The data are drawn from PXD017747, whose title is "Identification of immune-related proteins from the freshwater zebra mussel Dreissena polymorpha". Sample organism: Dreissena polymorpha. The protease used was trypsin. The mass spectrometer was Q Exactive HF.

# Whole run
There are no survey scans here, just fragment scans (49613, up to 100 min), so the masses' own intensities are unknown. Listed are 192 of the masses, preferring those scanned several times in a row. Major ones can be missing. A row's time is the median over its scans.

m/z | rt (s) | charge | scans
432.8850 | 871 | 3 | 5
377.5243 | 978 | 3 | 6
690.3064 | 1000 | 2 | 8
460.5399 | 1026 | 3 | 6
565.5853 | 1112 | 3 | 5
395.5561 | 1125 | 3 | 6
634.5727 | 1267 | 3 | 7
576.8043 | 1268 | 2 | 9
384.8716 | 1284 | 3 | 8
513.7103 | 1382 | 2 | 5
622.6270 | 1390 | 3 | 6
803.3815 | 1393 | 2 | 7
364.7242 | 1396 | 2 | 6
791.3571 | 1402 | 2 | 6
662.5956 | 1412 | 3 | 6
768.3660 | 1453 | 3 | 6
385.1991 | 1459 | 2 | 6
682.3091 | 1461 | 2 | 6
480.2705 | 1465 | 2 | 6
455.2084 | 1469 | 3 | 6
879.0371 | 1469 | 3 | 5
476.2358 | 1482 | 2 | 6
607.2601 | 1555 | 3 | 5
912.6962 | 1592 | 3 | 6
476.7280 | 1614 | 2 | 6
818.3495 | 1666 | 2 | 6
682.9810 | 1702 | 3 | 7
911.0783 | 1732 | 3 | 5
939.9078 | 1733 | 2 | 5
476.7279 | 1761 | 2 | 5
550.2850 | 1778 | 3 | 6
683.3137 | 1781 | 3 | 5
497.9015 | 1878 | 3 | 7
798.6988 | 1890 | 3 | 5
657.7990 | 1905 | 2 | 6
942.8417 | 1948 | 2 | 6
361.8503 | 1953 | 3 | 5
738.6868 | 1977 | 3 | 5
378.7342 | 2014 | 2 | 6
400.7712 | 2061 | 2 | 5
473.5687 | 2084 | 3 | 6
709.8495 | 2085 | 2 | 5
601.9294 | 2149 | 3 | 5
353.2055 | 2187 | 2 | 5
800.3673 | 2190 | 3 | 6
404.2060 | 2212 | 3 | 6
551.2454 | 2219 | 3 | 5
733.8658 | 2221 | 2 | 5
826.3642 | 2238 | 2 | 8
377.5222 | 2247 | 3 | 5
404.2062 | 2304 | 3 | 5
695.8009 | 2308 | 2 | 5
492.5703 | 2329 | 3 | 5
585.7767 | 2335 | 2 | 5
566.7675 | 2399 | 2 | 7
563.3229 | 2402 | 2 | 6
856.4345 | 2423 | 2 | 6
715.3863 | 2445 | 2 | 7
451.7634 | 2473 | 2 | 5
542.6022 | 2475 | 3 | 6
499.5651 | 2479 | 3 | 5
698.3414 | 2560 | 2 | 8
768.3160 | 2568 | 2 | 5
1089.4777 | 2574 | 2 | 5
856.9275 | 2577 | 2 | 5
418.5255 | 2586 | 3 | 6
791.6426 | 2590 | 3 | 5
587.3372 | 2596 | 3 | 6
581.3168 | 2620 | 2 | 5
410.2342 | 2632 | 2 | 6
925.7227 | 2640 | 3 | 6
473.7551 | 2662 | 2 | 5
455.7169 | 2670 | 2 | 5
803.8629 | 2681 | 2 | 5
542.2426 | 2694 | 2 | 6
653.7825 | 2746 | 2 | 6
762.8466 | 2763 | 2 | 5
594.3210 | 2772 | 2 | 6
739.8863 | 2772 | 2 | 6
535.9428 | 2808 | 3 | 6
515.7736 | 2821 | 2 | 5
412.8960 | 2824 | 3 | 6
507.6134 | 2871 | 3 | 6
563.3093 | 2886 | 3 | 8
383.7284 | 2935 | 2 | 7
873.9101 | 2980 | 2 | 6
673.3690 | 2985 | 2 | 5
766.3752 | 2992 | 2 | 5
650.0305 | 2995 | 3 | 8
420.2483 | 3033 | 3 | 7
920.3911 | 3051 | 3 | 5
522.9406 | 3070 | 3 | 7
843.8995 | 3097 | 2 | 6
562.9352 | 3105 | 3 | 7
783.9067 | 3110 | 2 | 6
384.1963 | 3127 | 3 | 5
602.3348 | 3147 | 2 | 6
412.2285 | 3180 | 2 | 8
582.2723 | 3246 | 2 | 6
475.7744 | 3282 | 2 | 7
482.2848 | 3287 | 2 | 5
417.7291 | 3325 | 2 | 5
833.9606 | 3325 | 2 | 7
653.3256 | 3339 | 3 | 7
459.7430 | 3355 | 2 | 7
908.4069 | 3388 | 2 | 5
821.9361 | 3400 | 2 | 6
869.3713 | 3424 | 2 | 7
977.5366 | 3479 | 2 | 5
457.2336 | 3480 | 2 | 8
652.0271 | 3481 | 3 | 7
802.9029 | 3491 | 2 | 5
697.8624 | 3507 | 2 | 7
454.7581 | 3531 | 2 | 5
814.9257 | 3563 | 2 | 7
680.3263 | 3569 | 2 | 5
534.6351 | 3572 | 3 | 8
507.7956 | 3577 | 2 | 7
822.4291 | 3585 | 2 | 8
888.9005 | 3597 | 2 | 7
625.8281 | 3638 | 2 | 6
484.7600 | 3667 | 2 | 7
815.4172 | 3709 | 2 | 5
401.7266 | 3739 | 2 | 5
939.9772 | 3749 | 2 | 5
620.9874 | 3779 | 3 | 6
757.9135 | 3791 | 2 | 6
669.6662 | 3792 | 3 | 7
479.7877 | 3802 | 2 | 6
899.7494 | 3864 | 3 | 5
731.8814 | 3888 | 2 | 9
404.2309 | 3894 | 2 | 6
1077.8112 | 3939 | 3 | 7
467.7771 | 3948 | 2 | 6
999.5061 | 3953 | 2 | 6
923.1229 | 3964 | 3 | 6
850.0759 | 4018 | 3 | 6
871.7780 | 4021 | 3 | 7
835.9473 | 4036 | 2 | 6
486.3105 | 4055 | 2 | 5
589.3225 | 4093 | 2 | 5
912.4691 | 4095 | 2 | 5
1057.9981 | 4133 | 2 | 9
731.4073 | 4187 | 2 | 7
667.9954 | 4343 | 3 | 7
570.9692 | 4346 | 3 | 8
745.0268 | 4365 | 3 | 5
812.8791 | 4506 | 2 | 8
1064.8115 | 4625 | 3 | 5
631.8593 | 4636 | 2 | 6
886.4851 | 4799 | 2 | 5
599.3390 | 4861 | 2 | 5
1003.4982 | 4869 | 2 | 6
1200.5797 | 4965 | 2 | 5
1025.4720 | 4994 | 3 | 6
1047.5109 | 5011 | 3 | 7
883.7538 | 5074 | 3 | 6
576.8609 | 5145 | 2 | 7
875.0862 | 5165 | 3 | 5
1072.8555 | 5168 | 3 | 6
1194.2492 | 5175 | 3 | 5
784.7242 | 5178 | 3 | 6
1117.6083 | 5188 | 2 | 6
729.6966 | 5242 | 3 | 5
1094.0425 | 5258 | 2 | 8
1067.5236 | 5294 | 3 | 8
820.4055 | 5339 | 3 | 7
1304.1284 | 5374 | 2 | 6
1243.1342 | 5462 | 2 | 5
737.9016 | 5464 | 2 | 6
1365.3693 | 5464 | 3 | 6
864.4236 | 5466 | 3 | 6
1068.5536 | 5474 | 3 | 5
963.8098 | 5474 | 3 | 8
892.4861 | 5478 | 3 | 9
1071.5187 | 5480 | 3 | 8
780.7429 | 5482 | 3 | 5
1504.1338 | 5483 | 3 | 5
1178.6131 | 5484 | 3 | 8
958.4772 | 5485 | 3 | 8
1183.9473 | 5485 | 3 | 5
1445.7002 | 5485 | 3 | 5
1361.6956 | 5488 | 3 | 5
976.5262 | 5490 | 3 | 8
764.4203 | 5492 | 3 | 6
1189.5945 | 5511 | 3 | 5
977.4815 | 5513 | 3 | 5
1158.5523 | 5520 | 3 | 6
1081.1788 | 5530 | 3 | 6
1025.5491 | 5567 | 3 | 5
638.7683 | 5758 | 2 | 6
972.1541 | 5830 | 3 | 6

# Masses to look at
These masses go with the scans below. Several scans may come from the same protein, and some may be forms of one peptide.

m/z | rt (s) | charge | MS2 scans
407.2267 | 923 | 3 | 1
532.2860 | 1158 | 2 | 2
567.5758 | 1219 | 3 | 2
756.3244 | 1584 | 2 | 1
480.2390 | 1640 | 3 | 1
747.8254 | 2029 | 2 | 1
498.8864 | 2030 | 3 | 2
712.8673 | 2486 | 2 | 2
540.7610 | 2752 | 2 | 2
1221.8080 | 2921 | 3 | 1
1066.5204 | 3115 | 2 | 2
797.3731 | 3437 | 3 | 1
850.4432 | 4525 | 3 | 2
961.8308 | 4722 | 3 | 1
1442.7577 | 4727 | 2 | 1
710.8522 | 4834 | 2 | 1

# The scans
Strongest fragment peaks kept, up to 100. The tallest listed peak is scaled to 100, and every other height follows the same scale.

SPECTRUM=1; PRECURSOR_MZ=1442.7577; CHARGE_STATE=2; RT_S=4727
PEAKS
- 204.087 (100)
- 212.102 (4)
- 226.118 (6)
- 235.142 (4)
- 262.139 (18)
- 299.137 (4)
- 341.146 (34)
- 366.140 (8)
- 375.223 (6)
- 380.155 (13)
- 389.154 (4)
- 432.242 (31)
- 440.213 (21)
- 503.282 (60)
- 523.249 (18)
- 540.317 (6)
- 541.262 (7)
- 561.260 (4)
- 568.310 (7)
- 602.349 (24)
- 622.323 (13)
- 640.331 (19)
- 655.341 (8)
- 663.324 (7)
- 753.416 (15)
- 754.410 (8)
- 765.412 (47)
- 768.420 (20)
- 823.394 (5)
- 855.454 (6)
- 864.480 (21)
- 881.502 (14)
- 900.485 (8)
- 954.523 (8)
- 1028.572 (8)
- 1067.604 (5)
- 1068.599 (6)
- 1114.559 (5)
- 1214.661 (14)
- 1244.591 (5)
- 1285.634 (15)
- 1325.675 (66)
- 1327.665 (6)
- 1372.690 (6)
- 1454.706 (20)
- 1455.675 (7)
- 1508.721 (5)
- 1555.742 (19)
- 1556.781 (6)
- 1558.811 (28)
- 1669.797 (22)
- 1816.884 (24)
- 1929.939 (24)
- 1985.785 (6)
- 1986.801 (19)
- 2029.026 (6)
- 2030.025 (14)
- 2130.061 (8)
Assigned peaks:
  212.102 PN internal
  226.118 PGA internal
  262.139 y2
  299.137 PNS internal
  341.146 EPN internal
  375.223 y3
  432.242 y4
  440.213 PGADV internal
  503.282 y5
  540.317 b6
  541.262 PGADVT internal
  602.349 y6
  655.341 b7
  754.410 b8
  765.412 y7
  855.454 b9
  864.480 y8
  954.523 b10
  1067.604 b11
  1068.599 b11 13C
  1114.559 y10
  1214.661 b12
  1325.675 y12
  1454.706 y13
  1555.742 y14
  1558.811 b15
  1669.797 y15
  1816.884 y16
  1929.939 y17
  2029.026 y18
  2030.025 y18 13C
  2130.061 y19
Best hit: SVKPGADVTVLFNTEPNSYVYVAGLDK at M+1
Chance of being right: 0.90
Source protein: Alpha-2-macroglobulin bait region domain-containing protein (DPMN_178341, A0A9D4EAQ3)

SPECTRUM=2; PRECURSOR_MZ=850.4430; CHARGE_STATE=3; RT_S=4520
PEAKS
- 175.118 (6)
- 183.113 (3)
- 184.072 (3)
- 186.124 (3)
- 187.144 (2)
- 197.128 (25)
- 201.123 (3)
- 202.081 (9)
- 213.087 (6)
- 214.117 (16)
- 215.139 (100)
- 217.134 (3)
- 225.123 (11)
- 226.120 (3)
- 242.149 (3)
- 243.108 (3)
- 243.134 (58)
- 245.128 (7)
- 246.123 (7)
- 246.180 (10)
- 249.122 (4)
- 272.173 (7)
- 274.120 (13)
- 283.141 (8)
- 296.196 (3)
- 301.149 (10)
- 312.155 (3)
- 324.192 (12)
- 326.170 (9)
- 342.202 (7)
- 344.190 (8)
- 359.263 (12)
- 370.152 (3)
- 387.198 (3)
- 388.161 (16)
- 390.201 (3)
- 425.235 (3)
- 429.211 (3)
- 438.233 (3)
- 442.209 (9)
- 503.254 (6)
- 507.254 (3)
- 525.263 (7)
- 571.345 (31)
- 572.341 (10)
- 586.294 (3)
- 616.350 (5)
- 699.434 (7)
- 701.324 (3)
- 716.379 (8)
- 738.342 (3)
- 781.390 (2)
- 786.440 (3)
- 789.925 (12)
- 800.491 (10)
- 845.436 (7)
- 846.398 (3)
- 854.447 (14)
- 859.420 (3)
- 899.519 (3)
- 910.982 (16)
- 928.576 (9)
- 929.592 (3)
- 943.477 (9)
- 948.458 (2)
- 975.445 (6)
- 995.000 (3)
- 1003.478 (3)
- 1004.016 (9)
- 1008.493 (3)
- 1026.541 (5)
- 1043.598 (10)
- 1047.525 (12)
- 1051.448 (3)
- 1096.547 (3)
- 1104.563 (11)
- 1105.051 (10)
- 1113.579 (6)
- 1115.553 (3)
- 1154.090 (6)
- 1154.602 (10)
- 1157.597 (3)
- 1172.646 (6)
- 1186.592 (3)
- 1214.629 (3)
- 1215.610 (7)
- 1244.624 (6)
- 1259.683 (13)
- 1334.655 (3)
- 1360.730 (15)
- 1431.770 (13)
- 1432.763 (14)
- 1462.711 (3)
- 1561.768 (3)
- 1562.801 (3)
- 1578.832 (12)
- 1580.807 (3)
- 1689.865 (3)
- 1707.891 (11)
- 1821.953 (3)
Assigned peaks:
  184.072 NS-H2O internal
  186.124 VN-CO internal
  202.081 NS internal
  213.087 PD internal
  214.117 VN internal
  215.139 a2
  225.123 b2-H2O
  243.134 b2
  246.123 SW-CO internal
  246.180 y2
  274.120 SW internal
  283.141 VNS-H2O internal
  301.149 VNS internal
  324.192 b3-H2O
  326.170 PDI internal
  342.202 b3
  359.263 y3
  370.152 NSW-H2O internal
  388.161 NSW internal
  390.201 IEF internal
  425.235 PDIV internal
  429.211 WIE internal
  438.233 b4-H2O
  525.263 b5-H2O
  571.345 y5
  699.434 y6
  716.379 y13²⁺
  789.925 y14²⁺
  800.491 y7
  845.436 y15-H2O²⁺
  854.447 y15²⁺
  910.982 y16²⁺
  928.576 y8
  1004.016 y17²⁺
  1043.598 y9
  1047.525 y18²⁺
  1104.563 y19²⁺
  1154.090 y20²⁺
  1154.602 y20²⁺ 13C
  1172.646 y10
  1259.683 y11
  1360.730 y12
  1431.770 y13
  1432.763 y13 13C
  1578.832 y14
  1689.865 y15-H2O
  1707.891 y15
Best hit: EIVNSWIEFATSEDKTKPDIVK
Chance of being right: 0.99
Source protein: EF-hand domain-containing protein (DPMN_065613, A0A9D3YSH6)

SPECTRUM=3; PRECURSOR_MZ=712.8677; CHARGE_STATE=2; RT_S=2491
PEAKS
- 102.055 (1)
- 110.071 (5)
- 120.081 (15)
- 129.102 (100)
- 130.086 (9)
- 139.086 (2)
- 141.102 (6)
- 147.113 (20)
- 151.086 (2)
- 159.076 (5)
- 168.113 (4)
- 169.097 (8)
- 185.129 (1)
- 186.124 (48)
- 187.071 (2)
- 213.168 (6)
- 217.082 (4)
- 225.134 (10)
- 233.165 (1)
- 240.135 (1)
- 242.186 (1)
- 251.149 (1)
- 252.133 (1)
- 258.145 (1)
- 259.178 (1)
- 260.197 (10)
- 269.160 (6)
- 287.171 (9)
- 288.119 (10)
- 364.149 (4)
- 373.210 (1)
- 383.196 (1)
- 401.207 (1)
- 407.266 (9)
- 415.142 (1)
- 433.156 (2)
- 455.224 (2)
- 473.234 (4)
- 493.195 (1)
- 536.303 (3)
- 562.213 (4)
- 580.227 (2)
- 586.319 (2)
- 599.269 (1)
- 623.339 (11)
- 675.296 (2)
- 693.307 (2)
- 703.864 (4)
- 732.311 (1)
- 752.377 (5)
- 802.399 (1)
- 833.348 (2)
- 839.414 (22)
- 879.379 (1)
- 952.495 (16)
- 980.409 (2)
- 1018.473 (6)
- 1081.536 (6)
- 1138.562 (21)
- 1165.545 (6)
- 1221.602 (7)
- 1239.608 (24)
Assigned peaks:
  102.055 E immonium
  120.081 F immonium
  129.102 y1-H2O
  130.086 y1-NH3
  147.113 y1
  159.076 TG internal
  168.113 b2-H2O
  169.097 b2-NH3
  186.124 b2
  187.071 GE internal
  217.082 SE internal
  242.186 y2-H2O
  259.178 a3
  260.197 y2
  269.160 b3-H2O
  287.171 b3
  288.119 TGE internal
  364.149 SEF internal
  407.266 y3
  433.156 SESE internal
  455.224 b5-H2O
  473.234 b5
  493.195 ESEF internal
  536.303 y4
  586.319 b6
  623.339 y5
  703.864 precursor-H2O²⁺
  752.377 y6
  802.399 b8
  839.414 y7
  952.495 y8
  1018.473 b10
  1081.536 y9
  1138.562 y10
  1165.545 b11
  1221.602 y11-H2O
  1239.608 y11
Best hit: GKTGEISESEFIK
Chance of being right: 0.99
Source protein: EF-hand domain-containing protein (DPMN_065613, A0A9D3YSH6)

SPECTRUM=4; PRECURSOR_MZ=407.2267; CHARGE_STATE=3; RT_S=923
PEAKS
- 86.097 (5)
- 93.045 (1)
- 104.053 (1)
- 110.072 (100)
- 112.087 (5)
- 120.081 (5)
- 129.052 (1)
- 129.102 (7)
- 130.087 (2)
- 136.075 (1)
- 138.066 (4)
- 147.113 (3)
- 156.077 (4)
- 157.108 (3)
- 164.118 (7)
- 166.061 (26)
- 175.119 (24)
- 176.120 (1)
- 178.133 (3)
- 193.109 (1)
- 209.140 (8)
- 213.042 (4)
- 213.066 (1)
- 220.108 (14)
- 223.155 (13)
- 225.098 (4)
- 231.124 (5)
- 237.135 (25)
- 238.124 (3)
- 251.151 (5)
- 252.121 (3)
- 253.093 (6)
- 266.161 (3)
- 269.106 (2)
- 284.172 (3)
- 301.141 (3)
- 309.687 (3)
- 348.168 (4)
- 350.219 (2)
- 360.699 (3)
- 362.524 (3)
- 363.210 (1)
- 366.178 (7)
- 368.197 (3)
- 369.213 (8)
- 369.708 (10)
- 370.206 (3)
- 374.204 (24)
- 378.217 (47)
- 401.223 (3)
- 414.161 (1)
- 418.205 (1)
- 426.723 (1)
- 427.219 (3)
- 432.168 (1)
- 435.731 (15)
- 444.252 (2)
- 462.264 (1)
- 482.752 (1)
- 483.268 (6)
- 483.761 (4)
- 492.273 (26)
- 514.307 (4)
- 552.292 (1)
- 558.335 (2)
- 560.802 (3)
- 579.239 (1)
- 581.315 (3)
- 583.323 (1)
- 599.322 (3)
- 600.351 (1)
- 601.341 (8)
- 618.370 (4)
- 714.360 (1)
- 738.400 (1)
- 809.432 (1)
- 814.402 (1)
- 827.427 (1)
Assigned peaks:
  86.097 L/I immonium
  110.072 H immonium
  112.087 R-NH3 immonium
  157.108 y1-H2O
  175.119 y1
  176.120 y1 13C
  209.140 a2
  223.155 HI-CO internal
  225.098 HS internal
  237.135 b2
  251.151 HI internal
  253.093 DH internal
  309.687 y5²⁺
  350.219 b3
  366.178 HID internal
  369.213 y6-H2O²⁺
  374.204 y9³⁺
  378.217 y6²⁺
  401.223 precursor-H2O³⁺
  426.723 y7-H2O²⁺
  427.219 y7-NH3²⁺
  435.731 y7²⁺
  483.268 y8-H2O²⁺
  483.761 y8-NH3²⁺
  492.273 y8²⁺
  514.307 y4-NH3
  552.292 y9-NH3²⁺
  560.802 y9²⁺
  601.341 y5-NH3
  618.370 y5
  738.400 y6-NH3
Best hit: VHIDHSLSRR
Chance of being right: 0.99
Source protein: Ig-like domain-containing protein (DPMN_161656, A0A9D4EQ48)

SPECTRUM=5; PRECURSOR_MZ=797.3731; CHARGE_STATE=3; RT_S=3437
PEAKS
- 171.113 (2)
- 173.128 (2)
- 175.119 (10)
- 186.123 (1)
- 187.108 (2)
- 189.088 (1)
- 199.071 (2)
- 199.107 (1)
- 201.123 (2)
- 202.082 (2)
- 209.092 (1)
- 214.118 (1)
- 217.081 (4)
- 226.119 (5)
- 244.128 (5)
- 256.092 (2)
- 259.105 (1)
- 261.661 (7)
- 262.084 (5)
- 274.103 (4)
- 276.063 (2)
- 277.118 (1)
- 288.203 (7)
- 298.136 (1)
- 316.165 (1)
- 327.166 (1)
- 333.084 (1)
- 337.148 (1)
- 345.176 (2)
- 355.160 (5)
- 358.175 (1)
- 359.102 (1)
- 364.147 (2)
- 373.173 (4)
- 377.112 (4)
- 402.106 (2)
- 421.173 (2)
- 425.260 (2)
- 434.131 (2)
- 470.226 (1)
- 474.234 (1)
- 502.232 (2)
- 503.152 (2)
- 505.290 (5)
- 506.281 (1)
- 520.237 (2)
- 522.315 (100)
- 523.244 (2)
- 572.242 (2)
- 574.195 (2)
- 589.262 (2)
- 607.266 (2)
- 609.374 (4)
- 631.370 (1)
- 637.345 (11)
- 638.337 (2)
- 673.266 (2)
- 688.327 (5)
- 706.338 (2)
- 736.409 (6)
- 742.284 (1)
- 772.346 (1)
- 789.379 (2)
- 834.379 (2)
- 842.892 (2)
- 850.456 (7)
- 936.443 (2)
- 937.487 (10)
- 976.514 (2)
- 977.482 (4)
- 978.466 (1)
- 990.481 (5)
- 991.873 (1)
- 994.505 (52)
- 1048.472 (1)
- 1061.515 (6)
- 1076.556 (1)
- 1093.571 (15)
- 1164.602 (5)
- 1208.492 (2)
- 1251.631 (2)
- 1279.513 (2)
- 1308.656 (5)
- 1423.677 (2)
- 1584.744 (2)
Assigned peaks:
  171.113 AV internal
  173.128 VT-CO internal
  175.119 y1
  186.123 NV-CO internal
  187.108 SV internal
  189.088 SE-CO internal
  199.071 SE-H2O internal
  201.123 VT internal
  202.082 SN internal
  214.118 NV internal
  217.081 SE internal
  226.119 b3-H2O
  244.128 b3
  256.092 GSE-H2O internal
  259.105 GSN internal
  261.661 y4²⁺
  262.084 TC(+57.02) internal
  274.103 GSE internal
  276.063 C(+57.02)D internal
  277.118 EF internal
  288.203 y2
  333.084 C(+57.02)DG internal
  345.176 a4
  355.160 b4-H2O
  358.175 VGSN internal
  359.102 TC(+57.02)D-H2O internal
  364.147 SEF internal
  373.173 b4
  377.112 TC(+57.02)D internal
  421.173 GSEF internal
  425.260 y3
  434.131 TC(+57.02)DG internal
  502.232 b5-H2O
  505.290 y4-NH3
  520.237 b5
  522.315 y4
  589.262 b6-H2O
  607.266 b6
  637.345 y5
  688.327 b7-H2O
  706.338 b7
  736.409 y6
  789.379 b8-H2O
  834.379 y16-NH3²⁺
  842.892 y16²⁺
  850.456 y7
  937.487 y8
  976.514 y9-H2O
  977.482 y9-NH3
  994.505 y9
  1076.556 y10-NH3
  1093.571 y10
  1164.602 y11
  1208.492 b12-H2O
  1251.631 y12
  1279.513 b13-H2O
  1308.656 y13
  1423.677 y14
Best hit: VGSEFSVTC(+57.02)DGSAVGSNVDPHLR
Chance of being right: 0.99
Source protein: Ig-like domain-containing protein (DPMN_161656, A0A9D4EQ48)

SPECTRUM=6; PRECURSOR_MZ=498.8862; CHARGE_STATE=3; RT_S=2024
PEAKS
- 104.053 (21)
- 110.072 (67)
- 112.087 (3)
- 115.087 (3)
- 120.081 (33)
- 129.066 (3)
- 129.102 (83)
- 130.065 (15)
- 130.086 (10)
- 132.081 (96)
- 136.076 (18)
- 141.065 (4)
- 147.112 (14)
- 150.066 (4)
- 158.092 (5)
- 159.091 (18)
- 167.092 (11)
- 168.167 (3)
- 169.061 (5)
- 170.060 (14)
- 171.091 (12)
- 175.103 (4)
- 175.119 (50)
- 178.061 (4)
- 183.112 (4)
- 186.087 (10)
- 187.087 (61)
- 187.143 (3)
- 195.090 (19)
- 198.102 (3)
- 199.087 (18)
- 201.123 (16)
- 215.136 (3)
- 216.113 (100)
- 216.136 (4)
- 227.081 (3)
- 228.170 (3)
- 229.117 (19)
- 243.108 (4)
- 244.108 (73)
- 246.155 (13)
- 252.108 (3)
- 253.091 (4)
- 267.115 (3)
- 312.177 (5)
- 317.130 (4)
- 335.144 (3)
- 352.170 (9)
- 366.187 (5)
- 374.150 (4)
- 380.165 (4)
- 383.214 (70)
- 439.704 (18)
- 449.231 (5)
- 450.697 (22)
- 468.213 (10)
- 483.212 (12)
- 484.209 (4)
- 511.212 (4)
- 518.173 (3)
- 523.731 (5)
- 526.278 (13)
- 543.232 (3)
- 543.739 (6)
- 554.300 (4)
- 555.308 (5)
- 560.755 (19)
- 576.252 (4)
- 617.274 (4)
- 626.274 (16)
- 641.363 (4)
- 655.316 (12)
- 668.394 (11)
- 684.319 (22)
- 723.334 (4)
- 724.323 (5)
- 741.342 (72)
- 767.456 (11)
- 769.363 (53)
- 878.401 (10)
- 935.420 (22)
Assigned peaks:
  104.053 M immonium
  110.072 H immonium
  112.087 R-NH3 immonium
  158.092 y1-NH3
  159.091 W immonium
  175.119 y1
  186.087 GQ internal
  216.113 a2
  243.108 GQG internal
  244.108 b2
  246.155 y2
  252.108 GHG internal
  253.091 DH internal
  317.130 MGQ internal
  366.187 y3-NH3
  374.150 MGQG internal
  380.165 GQGH internal
  383.214 y3
  439.704 y7²⁺
  468.213 y8²⁺
  523.731 y9-NH3²⁺
  560.755 y10²⁺
  617.274 y11-H2O²⁺
  626.274 y11²⁺
  684.319 y5
  723.334 y6-H2O
  741.342 y6
  878.401 y7
  935.420 y8
Best hit: GWMGQGHGWDHAR
Chance of being right: 0.99
Source protein: Ig-like domain-containing protein (DPMN_161656, A0A9D4EQ48)

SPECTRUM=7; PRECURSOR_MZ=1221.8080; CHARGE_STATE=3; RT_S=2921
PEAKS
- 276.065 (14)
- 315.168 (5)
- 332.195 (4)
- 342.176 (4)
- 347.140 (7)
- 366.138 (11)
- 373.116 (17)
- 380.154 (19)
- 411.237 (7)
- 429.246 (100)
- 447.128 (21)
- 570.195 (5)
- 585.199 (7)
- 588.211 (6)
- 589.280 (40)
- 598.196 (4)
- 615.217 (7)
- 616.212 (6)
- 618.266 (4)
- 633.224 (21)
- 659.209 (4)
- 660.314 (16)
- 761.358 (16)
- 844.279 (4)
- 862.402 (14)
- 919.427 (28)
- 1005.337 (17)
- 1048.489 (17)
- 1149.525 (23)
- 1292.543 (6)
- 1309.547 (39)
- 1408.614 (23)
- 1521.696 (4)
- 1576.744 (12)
Assigned peaks:
  276.065 C(+57.02)D internal
  315.168 y3-NH3
  332.195 y3
  347.140 b3
  373.116 PDC(+57.02) internal
  429.246 y4
  447.128 C(+57.02)DGN internal
  585.199 PDC(+57.02)PD internal
  589.280 y5
  615.217 b6-H2O
  616.212 b6-NH3
  633.224 b6
  660.314 y6
  761.358 y7
  862.402 y8
  919.427 y9
  1005.337 b9
  1048.489 y10
  1149.525 y11
  1292.543 y12-NH3
  1309.547 y12
  1408.614 y13
  1521.696 y14
Best hit: SVC(+57.02)DGNPDC(+57.02)PDGSDESNC(+57.02)SSIVC(+57.02)TEGTTAC(+57.02)PQGK at M+2
Chance of being right: 0.70
Also possible: SVC(+57.02)DGNPDC(+57.02)PDGSDESN(+0.98)C(+57.02)SSIVC(+57.02)TEGTTAC(+57.02)PQGK at M+1 - 0.20
The 1 Da shift has two readings: isotope or deamidation.
Source protein: Ig-like domain-containing protein (DPMN_161656, A0A9D4EQ48)

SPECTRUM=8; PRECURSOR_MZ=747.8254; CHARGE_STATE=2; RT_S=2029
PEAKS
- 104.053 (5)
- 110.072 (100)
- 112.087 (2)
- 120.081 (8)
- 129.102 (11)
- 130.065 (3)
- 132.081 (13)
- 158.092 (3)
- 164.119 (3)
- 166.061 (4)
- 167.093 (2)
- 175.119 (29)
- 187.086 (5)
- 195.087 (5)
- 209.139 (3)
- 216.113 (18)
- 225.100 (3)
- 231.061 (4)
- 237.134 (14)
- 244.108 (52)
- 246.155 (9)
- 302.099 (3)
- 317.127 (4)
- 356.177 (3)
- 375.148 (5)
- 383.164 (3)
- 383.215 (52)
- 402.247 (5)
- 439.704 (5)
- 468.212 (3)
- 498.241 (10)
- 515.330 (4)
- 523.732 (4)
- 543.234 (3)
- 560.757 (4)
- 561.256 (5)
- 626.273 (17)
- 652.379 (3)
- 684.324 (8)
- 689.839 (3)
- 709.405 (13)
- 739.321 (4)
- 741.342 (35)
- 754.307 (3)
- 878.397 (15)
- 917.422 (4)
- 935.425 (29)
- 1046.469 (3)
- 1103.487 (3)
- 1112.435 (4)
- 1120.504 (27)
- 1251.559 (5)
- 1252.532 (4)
The same neutral mass as scan 6, in a different charge state and at about the same time. The peaks in common include scan 6's y5, y6, y7, y7²⁺, y8, y8²⁺, y10²⁺ and y11²⁺.
Assigned peaks:
  104.053 M immonium
  110.072 H immonium
  112.087 R-NH3 immonium
  158.092 y1-NH3
  167.093 GH-CO internal
  175.119 y1
  195.087 GH internal
  216.113 a2
  244.108 b2
  246.155 y2
  317.127 MGQ internal
  375.148 b3
  383.215 y3
  439.704 y7²⁺
  468.212 y8²⁺
  498.241 y4
  523.732 y9-NH3²⁺
  560.757 y10²⁺
  561.256 y10²⁺ 13C
  626.273 y11²⁺
  684.324 y5
  741.342 y6
  754.307 b7
  878.397 y7
  917.422 y8-H2O
  935.425 y8
  1103.487 y10-NH3
  1112.435 b10
  1120.504 y10
Best hit: GWMGQGHGWDHAR
Chance of being right: 0.99
Source protein: Ig-like domain-containing protein (DPMN_161656, A0A9D4EQ48)

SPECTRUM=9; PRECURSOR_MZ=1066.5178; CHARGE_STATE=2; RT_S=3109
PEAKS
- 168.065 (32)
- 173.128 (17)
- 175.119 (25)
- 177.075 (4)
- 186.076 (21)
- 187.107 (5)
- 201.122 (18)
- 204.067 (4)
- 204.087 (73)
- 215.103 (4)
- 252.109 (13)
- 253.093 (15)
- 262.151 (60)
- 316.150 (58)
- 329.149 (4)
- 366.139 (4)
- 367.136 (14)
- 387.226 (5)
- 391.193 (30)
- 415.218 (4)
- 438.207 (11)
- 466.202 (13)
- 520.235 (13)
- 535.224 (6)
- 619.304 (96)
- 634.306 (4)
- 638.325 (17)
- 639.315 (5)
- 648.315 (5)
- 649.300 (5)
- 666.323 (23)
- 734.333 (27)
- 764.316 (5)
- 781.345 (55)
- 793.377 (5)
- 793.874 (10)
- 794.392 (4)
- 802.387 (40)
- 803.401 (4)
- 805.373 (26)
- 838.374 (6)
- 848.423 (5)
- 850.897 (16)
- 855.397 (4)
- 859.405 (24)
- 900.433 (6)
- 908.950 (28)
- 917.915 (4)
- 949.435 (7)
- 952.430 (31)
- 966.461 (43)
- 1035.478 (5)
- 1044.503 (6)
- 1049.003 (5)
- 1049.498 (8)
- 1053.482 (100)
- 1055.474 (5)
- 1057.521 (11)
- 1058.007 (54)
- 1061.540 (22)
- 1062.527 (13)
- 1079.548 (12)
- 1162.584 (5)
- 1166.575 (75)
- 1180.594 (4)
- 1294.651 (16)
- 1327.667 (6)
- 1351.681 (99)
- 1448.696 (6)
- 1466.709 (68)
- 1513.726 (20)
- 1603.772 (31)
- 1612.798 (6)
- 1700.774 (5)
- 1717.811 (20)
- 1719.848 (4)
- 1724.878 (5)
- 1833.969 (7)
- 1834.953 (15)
Assigned peaks:
  173.128 a2
  175.119 y1
  187.107 DV-CO internal
  201.122 b2
  215.103 DV internal
  252.109 NH internal
  253.093 HD internal
  262.151 y2
  316.150 b3
  367.136 NHD internal
  387.226 a4
  391.193 y3
  415.218 b4
  438.207 HDGK internal
  466.202 DVNH internal
  520.235 y4
  619.304 y5
  638.325 a6
  639.315 y11-NH3²⁺
  648.315 b6-H2O
  666.323 b6
  734.333 y6
  764.316 b7-NH3
  781.345 b7
  793.377 y14-H2O²⁺
  793.874 y14-NH3²⁺
  802.387 y14²⁺
  805.373 y7
  838.374 b8
  850.897 y15-NH3²⁺
  859.405 y15²⁺
  900.433 y16-NH3²⁺
  908.950 y16²⁺
  949.435 b9-NH3
  952.430 y8
  966.461 b9
  1035.478 y9-H2O
  1053.482 y9
  1058.007 precursor-NH3²⁺
  1061.540 b10-H2O
  1062.527 b10-NH3
  1079.548 b10
  1162.584 b11-H2O
  1166.575 y10
  1180.594 b11
  1294.651 y11
  1327.667 b12
  1351.681 y12
  1448.696 y13-H2O
  1466.709 y13
  1513.726 b14
  1603.772 y14
  1612.798 b15
  1700.774 y15-NH3
  1717.811 y15
Best hit: SLDVNHDGKITFADVEESR
Chance of being right: 0.99
Source protein: EF-hand domain-containing protein (DPMN_065613, A0A9D3YSH6)

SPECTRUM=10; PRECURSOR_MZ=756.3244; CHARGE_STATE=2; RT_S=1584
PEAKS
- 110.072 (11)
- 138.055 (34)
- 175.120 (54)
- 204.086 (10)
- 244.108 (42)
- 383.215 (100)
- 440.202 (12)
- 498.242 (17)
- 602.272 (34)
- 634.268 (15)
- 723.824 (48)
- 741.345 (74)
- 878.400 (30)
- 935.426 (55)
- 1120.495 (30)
Assigned peaks:
  110.072 H immonium
  175.120 y1
  244.108 b2
  383.215 y3
  498.242 y4
  602.272 y11-CH4SO²⁺
  634.268 y11²⁺
  723.824 precursor-CH4SO²⁺
  741.345 y6
  878.400 y7
  935.426 y8
  1120.495 y10
Best hit: GWM(+15.99)GQGHGWDHAR at M+1
Chance of being right: 0.99
Source protein: Ig-like domain-containing protein (DPMN_161656, A0A9D4EQ48)

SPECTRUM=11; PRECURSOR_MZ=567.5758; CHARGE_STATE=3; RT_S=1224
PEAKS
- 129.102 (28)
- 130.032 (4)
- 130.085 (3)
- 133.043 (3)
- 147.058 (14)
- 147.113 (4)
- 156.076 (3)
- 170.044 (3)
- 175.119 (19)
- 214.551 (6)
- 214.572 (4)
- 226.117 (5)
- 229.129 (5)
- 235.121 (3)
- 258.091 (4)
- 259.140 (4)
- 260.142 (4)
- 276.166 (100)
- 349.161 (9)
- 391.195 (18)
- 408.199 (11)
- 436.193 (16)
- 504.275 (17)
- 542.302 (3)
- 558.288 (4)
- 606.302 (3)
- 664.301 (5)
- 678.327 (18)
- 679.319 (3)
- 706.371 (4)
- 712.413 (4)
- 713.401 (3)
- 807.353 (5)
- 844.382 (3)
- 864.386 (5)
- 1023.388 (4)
Assigned peaks:
  133.043 C(cam) immonium
  175.119 y1
  235.121 HP internal
  258.091 PC(+57.02) internal
  259.140 y2-NH3
  276.166 y2
  349.161 PNH internal
  391.195 y3
  408.199 a4
  436.193 b4
  504.275 y4
  678.327 y5
  807.353 y6
  864.386 y7
  1023.388 b10
Best hit: SPNHPC(+57.02)GSGEC(+71.04)IDTR
Chance of being right: 0.90
Source protein: Ig-like domain-containing protein (DPMN_161656, A0A9D4EQ48)

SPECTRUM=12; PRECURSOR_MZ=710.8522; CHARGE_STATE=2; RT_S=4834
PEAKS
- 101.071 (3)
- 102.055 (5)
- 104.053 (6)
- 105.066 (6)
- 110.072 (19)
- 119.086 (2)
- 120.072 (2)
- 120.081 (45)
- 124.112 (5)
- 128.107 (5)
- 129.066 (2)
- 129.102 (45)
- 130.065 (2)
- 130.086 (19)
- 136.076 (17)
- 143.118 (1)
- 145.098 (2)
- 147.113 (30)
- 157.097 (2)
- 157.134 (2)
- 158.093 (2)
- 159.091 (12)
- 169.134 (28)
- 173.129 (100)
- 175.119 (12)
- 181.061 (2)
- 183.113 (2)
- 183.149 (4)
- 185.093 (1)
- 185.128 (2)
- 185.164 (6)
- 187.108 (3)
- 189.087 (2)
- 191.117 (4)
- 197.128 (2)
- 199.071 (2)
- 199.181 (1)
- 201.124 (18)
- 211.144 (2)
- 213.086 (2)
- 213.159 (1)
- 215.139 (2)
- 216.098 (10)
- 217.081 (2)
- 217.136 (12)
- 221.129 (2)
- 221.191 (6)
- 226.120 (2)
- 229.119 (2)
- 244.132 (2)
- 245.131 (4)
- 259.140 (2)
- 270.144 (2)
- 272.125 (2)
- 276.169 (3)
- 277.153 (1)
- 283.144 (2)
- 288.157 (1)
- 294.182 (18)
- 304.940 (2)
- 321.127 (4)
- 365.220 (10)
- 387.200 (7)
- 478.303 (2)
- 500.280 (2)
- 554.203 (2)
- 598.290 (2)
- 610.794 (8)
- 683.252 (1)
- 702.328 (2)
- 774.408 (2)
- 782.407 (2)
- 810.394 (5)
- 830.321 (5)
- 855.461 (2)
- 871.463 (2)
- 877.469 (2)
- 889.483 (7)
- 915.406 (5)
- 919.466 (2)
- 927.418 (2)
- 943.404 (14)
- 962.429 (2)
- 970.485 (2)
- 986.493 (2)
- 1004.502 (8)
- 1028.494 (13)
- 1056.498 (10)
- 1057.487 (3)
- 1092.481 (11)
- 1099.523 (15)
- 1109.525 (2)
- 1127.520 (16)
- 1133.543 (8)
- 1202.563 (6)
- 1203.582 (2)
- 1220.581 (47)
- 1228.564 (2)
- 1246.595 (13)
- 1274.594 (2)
Assigned peaks:
  102.055 E immonium
  120.081 F immonium
  129.102 y1-H2O
  130.086 y1-NH3
  147.113 y1
  157.134 IA-CO internal
  173.129 a2
  183.113 b2-H2O
  185.128 IA internal
  189.087 SE-CO internal
  199.071 SE-H2O internal
  201.124 b2
  217.081 SE internal
  270.144 b3-H2O
  276.169 y2-H2O
  277.153 y2-NH3
  288.157 b3
  294.182 y2
  365.220 y3
  478.303 y4
  554.203 b5
  610.794 y10²⁺
  683.252 b6
  702.328 precursor-NH3²⁺
  830.321 b7
  915.406 a8
  943.404 b8
  986.493 y8-H2O
  1004.502 y8
  1028.494 a9
  1056.498 b9
  1099.523 a10
  1109.525 b10-H2O
  1127.520 b10
  1133.543 y9
  1202.563 y10-H2O
  1220.581 y10
  1246.595 a11
  1274.594 b11
Best hit: SISEDEFLIAFK + a sodium ion in place of a proton (+21.982 Da) (site open)
Chance of being right: 0.90
Source protein: EF-hand domain-containing protein (DPMN_065613, A0A9D3YSH6)

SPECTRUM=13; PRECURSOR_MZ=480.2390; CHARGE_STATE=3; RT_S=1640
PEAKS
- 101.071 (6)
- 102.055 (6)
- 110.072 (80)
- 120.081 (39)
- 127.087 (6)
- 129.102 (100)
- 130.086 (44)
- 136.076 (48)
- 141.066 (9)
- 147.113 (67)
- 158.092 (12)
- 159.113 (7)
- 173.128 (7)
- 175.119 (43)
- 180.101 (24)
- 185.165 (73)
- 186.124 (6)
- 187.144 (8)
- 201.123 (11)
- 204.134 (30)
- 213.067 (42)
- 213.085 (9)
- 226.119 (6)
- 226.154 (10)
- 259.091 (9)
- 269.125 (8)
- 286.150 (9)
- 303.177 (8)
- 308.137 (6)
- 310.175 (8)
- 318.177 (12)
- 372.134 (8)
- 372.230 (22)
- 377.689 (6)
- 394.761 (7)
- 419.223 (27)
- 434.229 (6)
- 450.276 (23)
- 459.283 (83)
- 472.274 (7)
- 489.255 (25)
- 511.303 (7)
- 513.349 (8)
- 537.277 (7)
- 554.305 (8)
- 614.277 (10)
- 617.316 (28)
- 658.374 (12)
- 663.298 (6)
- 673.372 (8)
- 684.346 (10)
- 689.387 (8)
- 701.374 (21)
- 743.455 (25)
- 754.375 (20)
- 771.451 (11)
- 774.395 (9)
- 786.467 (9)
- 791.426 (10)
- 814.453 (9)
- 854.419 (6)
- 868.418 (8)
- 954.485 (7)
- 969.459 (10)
Assigned peaks:
  110.072 H immonium
  129.102 y1-H2O
  130.086 y1-NH3
  136.076 Y immonium
  147.113 y1
  173.128 a2
  186.124 y2-H2O
  201.123 b2
  204.134 y2
  318.177 y3
  372.134 SM(+15.99)H internal
  419.223 y4
  537.277 y10-H2O²⁺
  774.395 y8-NH3
  791.426 y8
  954.485 y9
Best hit: LSM(+15.99)HYTGTLTNGK
Chance of being right: 0.99
Source protein: peptidylprolyl isomerase (DPMN_176995, A0A9D4EAW6)

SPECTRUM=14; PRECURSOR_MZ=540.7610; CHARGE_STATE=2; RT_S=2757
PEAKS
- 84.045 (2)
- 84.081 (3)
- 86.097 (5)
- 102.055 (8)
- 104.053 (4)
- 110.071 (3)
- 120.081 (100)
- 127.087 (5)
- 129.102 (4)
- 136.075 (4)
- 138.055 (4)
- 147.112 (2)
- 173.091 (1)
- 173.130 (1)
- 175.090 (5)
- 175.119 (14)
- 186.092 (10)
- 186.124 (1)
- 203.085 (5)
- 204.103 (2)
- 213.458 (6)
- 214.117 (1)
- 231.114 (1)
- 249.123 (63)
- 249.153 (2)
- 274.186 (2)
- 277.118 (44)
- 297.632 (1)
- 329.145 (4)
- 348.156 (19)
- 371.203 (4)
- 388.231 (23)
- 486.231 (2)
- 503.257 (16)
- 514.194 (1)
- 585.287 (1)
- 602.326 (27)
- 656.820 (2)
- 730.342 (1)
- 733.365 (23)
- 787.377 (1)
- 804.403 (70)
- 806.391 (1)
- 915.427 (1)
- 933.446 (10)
Assigned peaks:
  84.045 E-H2O immonium
  102.055 E immonium
  104.053 M immonium
  120.081 F immonium
  175.090 AM-CO internal
  175.119 y1
  186.124 NV-CO internal
  203.085 AM internal
  214.117 NV internal
  249.123 a2
  274.186 y2
  277.118 b2
  329.145 VDN internal
  348.156 b3
  371.203 y3-NH3
  388.231 y3
  486.231 y4-NH3
  503.257 y4
  602.326 y5
  733.365 y6
  787.377 y7-NH3
  804.403 y7
  915.427 y8-H2O
  933.446 y8
Best hit: FEAMVDNVR
Chance of being right: 0.75

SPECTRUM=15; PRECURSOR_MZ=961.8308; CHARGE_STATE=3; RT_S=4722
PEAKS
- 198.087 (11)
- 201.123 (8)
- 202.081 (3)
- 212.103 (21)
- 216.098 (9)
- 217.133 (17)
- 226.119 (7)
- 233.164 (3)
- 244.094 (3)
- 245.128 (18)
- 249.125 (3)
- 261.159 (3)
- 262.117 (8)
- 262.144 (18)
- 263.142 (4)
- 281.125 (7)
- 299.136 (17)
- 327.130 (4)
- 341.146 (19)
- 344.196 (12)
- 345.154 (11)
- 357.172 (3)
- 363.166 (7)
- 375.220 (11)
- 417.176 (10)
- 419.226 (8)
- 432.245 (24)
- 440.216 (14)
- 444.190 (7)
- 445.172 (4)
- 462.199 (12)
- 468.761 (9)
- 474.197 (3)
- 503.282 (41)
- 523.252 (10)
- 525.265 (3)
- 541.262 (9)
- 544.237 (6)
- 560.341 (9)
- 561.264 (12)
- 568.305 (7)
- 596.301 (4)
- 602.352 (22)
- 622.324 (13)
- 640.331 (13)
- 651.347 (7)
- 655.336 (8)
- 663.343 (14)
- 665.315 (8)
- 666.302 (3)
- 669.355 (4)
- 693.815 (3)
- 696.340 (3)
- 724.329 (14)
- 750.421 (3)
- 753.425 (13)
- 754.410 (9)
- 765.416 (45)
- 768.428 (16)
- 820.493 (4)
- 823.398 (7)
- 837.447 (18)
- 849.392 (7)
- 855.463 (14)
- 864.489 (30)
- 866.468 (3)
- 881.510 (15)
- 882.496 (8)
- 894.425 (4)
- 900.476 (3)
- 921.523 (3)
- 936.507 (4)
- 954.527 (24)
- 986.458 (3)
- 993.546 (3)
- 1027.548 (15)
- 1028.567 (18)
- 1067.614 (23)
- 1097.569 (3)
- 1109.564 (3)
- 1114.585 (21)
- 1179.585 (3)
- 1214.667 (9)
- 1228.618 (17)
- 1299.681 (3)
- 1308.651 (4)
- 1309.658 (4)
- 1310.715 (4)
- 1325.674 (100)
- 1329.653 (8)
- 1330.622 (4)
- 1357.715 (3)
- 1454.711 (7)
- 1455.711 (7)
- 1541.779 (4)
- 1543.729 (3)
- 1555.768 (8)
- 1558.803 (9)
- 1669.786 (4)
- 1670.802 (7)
Assigned peaks:
  198.087 NT-H2O internal
  201.123 VT internal
  202.081 NS internal
  212.103 PN internal
  216.098 NT internal
  226.119 PGA internal
  233.164 LF-CO internal
  244.094 GAD internal
  261.159 LF internal
  262.117 FN internal
  262.144 y2
  263.142 YV internal
  281.125 PNS-H2O internal
  299.136 PNS internal
  341.146 EPN internal
  345.154 FNT-H2O internal
  363.166 FNT internal
  375.220 y3
  419.226 b9-H2O²⁺
  432.245 y4
  440.216 PGADV internal
  462.199 PNSY internal
  468.761 b10-H2O²⁺
  503.282 y5
  541.262 PGADVT internal
  561.264 PNSYV internal
  602.352 y6
  655.336 b7
  663.343 y12²⁺
  724.329 PNSYVY internal
  754.410 b8
  765.416 y7
  837.447 b9-H2O
  855.463 b9
  864.489 y8
  936.507 b10-H2O
  954.527 b10
  1027.548 y9
  1067.614 b11
  1097.569 y10-NH3
  1114.585 y10
  1214.667 b12
  1228.618 y11
  1308.651 y12-NH3
  1309.658 y12-NH3 13C
  1310.715 b13-H2O
  1325.674 y12
  1454.711 y13
  1455.711 y13 13C
  1541.779 b15-NH3
  1555.768 y14
  1558.803 b15
  1669.786 y15
  1670.802 y15 13C
Best hit: SVKPGADVTVLFNTEPNSYVYVAGLDK
Chance of being right: 0.99
Source protein: Alpha-2-macroglobulin bait region domain-containing protein (DPMN_178341, A0A9D4EAQ3)

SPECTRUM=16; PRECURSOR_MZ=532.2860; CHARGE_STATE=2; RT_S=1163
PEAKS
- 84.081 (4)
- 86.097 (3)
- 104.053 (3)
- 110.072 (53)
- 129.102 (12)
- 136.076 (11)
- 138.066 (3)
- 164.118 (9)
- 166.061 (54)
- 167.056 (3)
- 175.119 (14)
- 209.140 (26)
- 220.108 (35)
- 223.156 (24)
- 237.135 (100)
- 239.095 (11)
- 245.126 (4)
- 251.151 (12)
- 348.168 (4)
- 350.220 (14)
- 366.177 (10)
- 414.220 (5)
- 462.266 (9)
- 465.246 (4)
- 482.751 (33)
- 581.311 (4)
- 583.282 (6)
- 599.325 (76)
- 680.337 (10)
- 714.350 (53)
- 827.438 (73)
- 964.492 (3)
Compared with scan 4, this peptide measures about 156.10 Da lighter. Shared peaks include scan 4's b2, b3 and y1. Shifted by that mass, divided by the ion's charge: scan 4's y5 to 462.266 (y4 here), y8²⁺ to 414.220 (y7²⁺ here), y9²⁺ to 482.751 (y8²⁺ here).
Assigned peaks:
  86.097 L/I immonium
  110.072 H immonium
  175.119 y1
  209.140 a2
  223.156 HI-CO internal
  237.135 b2
  245.126 y2-NH3
  251.151 HI internal
  350.220 b3
  366.177 HID internal
  414.220 y7²⁺
  462.266 y4
  465.246 b4
  482.751 y8²⁺
  581.311 y5-H2O
  599.325 y5
  714.350 y6
  827.438 y7
  964.492 y8
Best hit: VHIDHSLSR
Chance of being right: 0.99
Source protein: Ig-like domain-containing protein (DPMN_161656, A0A9D4EQ48)

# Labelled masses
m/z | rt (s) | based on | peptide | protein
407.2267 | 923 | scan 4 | VHIDHSLSRR | Ig-like domain-containing protein (A0A9D4EQ48)
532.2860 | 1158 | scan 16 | VHIDHSLSR | Ig-like domain-containing protein (A0A9D4EQ48)
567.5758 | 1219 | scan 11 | SPNHPC(+57.02)GSGEC(+71.04)IDTR | Ig-like domain-containing protein (A0A9D4EQ48)
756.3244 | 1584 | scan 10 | GWM(+15.99)GQGHGWDHAR at M+1 | Ig-like domain-containing protein (A0A9D4EQ48)
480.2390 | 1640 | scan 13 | LSM(+15.99)HYTGTLTNGK | peptidylprolyl isomerase (A0A9D4EAW6)
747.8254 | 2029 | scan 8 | GWMGQGHGWDHAR | Ig-like domain-containing protein (A0A9D4EQ48)
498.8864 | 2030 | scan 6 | GWMGQGHGWDHAR | Ig-like domain-containing protein (A0A9D4EQ48)
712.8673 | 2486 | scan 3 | GKTGEISESEFIK | EF-hand domain-containing protein (A0A9D3YSH6)
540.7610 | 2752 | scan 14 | FEAMVDNVR (uncertain) | -
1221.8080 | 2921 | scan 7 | SVC(+57.02)DGNPDC(+57.02)PDGSDESNC(+57.02)SSIVC(+57.02)TEGTTAC(+57.02)PQGK at M+2 (uncertain) | Ig-like domain-containing protein (A0A9D4EQ48)
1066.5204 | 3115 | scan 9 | SLDVNHDGKITFADVEESR | EF-hand domain-containing protein (A0A9D3YSH6)
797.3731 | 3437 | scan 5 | VGSEFSVTC(+57.02)DGSAVGSNVDPHLR | Ig-like domain-containing protein (A0A9D4EQ48)
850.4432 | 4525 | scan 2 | EIVNSWIEFATSEDKTKPDIVK | EF-hand domain-containing protein (A0A9D3YSH6)
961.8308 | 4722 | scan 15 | SVKPGADVTVLFNTEPNSYVYVAGLDK | Alpha-2-macroglobulin bait region domain-containing protein (A0A9D4EAQ3)
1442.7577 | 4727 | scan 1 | SVKPGADVTVLFNTEPNSYVYVAGLDK at M+1 | Alpha-2-macroglobulin bait region domain-containing protein (A0A9D4EAQ3)
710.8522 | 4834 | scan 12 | SISEDEFLIAFK + a sodium ion in place of a proton (+21.982 Da) (site open) | EF-hand domain-containing protein (A0A9D3YSH6)

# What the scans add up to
- Scans 2, 3, 9 and 12: 4 peptides of EF-hand domain-containing protein (DPMN_065613, A0A9D3YSH6). These scans cover residues 16-34, 66-78, 113-124 and 152-173 of its 180 residues.
- Scans 4, 5, 6, 7, 8, 10, 11 and 16: 6 peptides of Ig-like domain-containing protein (DPMN_161656, A0A9D4EQ48). These scans cover residues 36-58, 76-85, 106-118 and 191-239 of its 267 residues.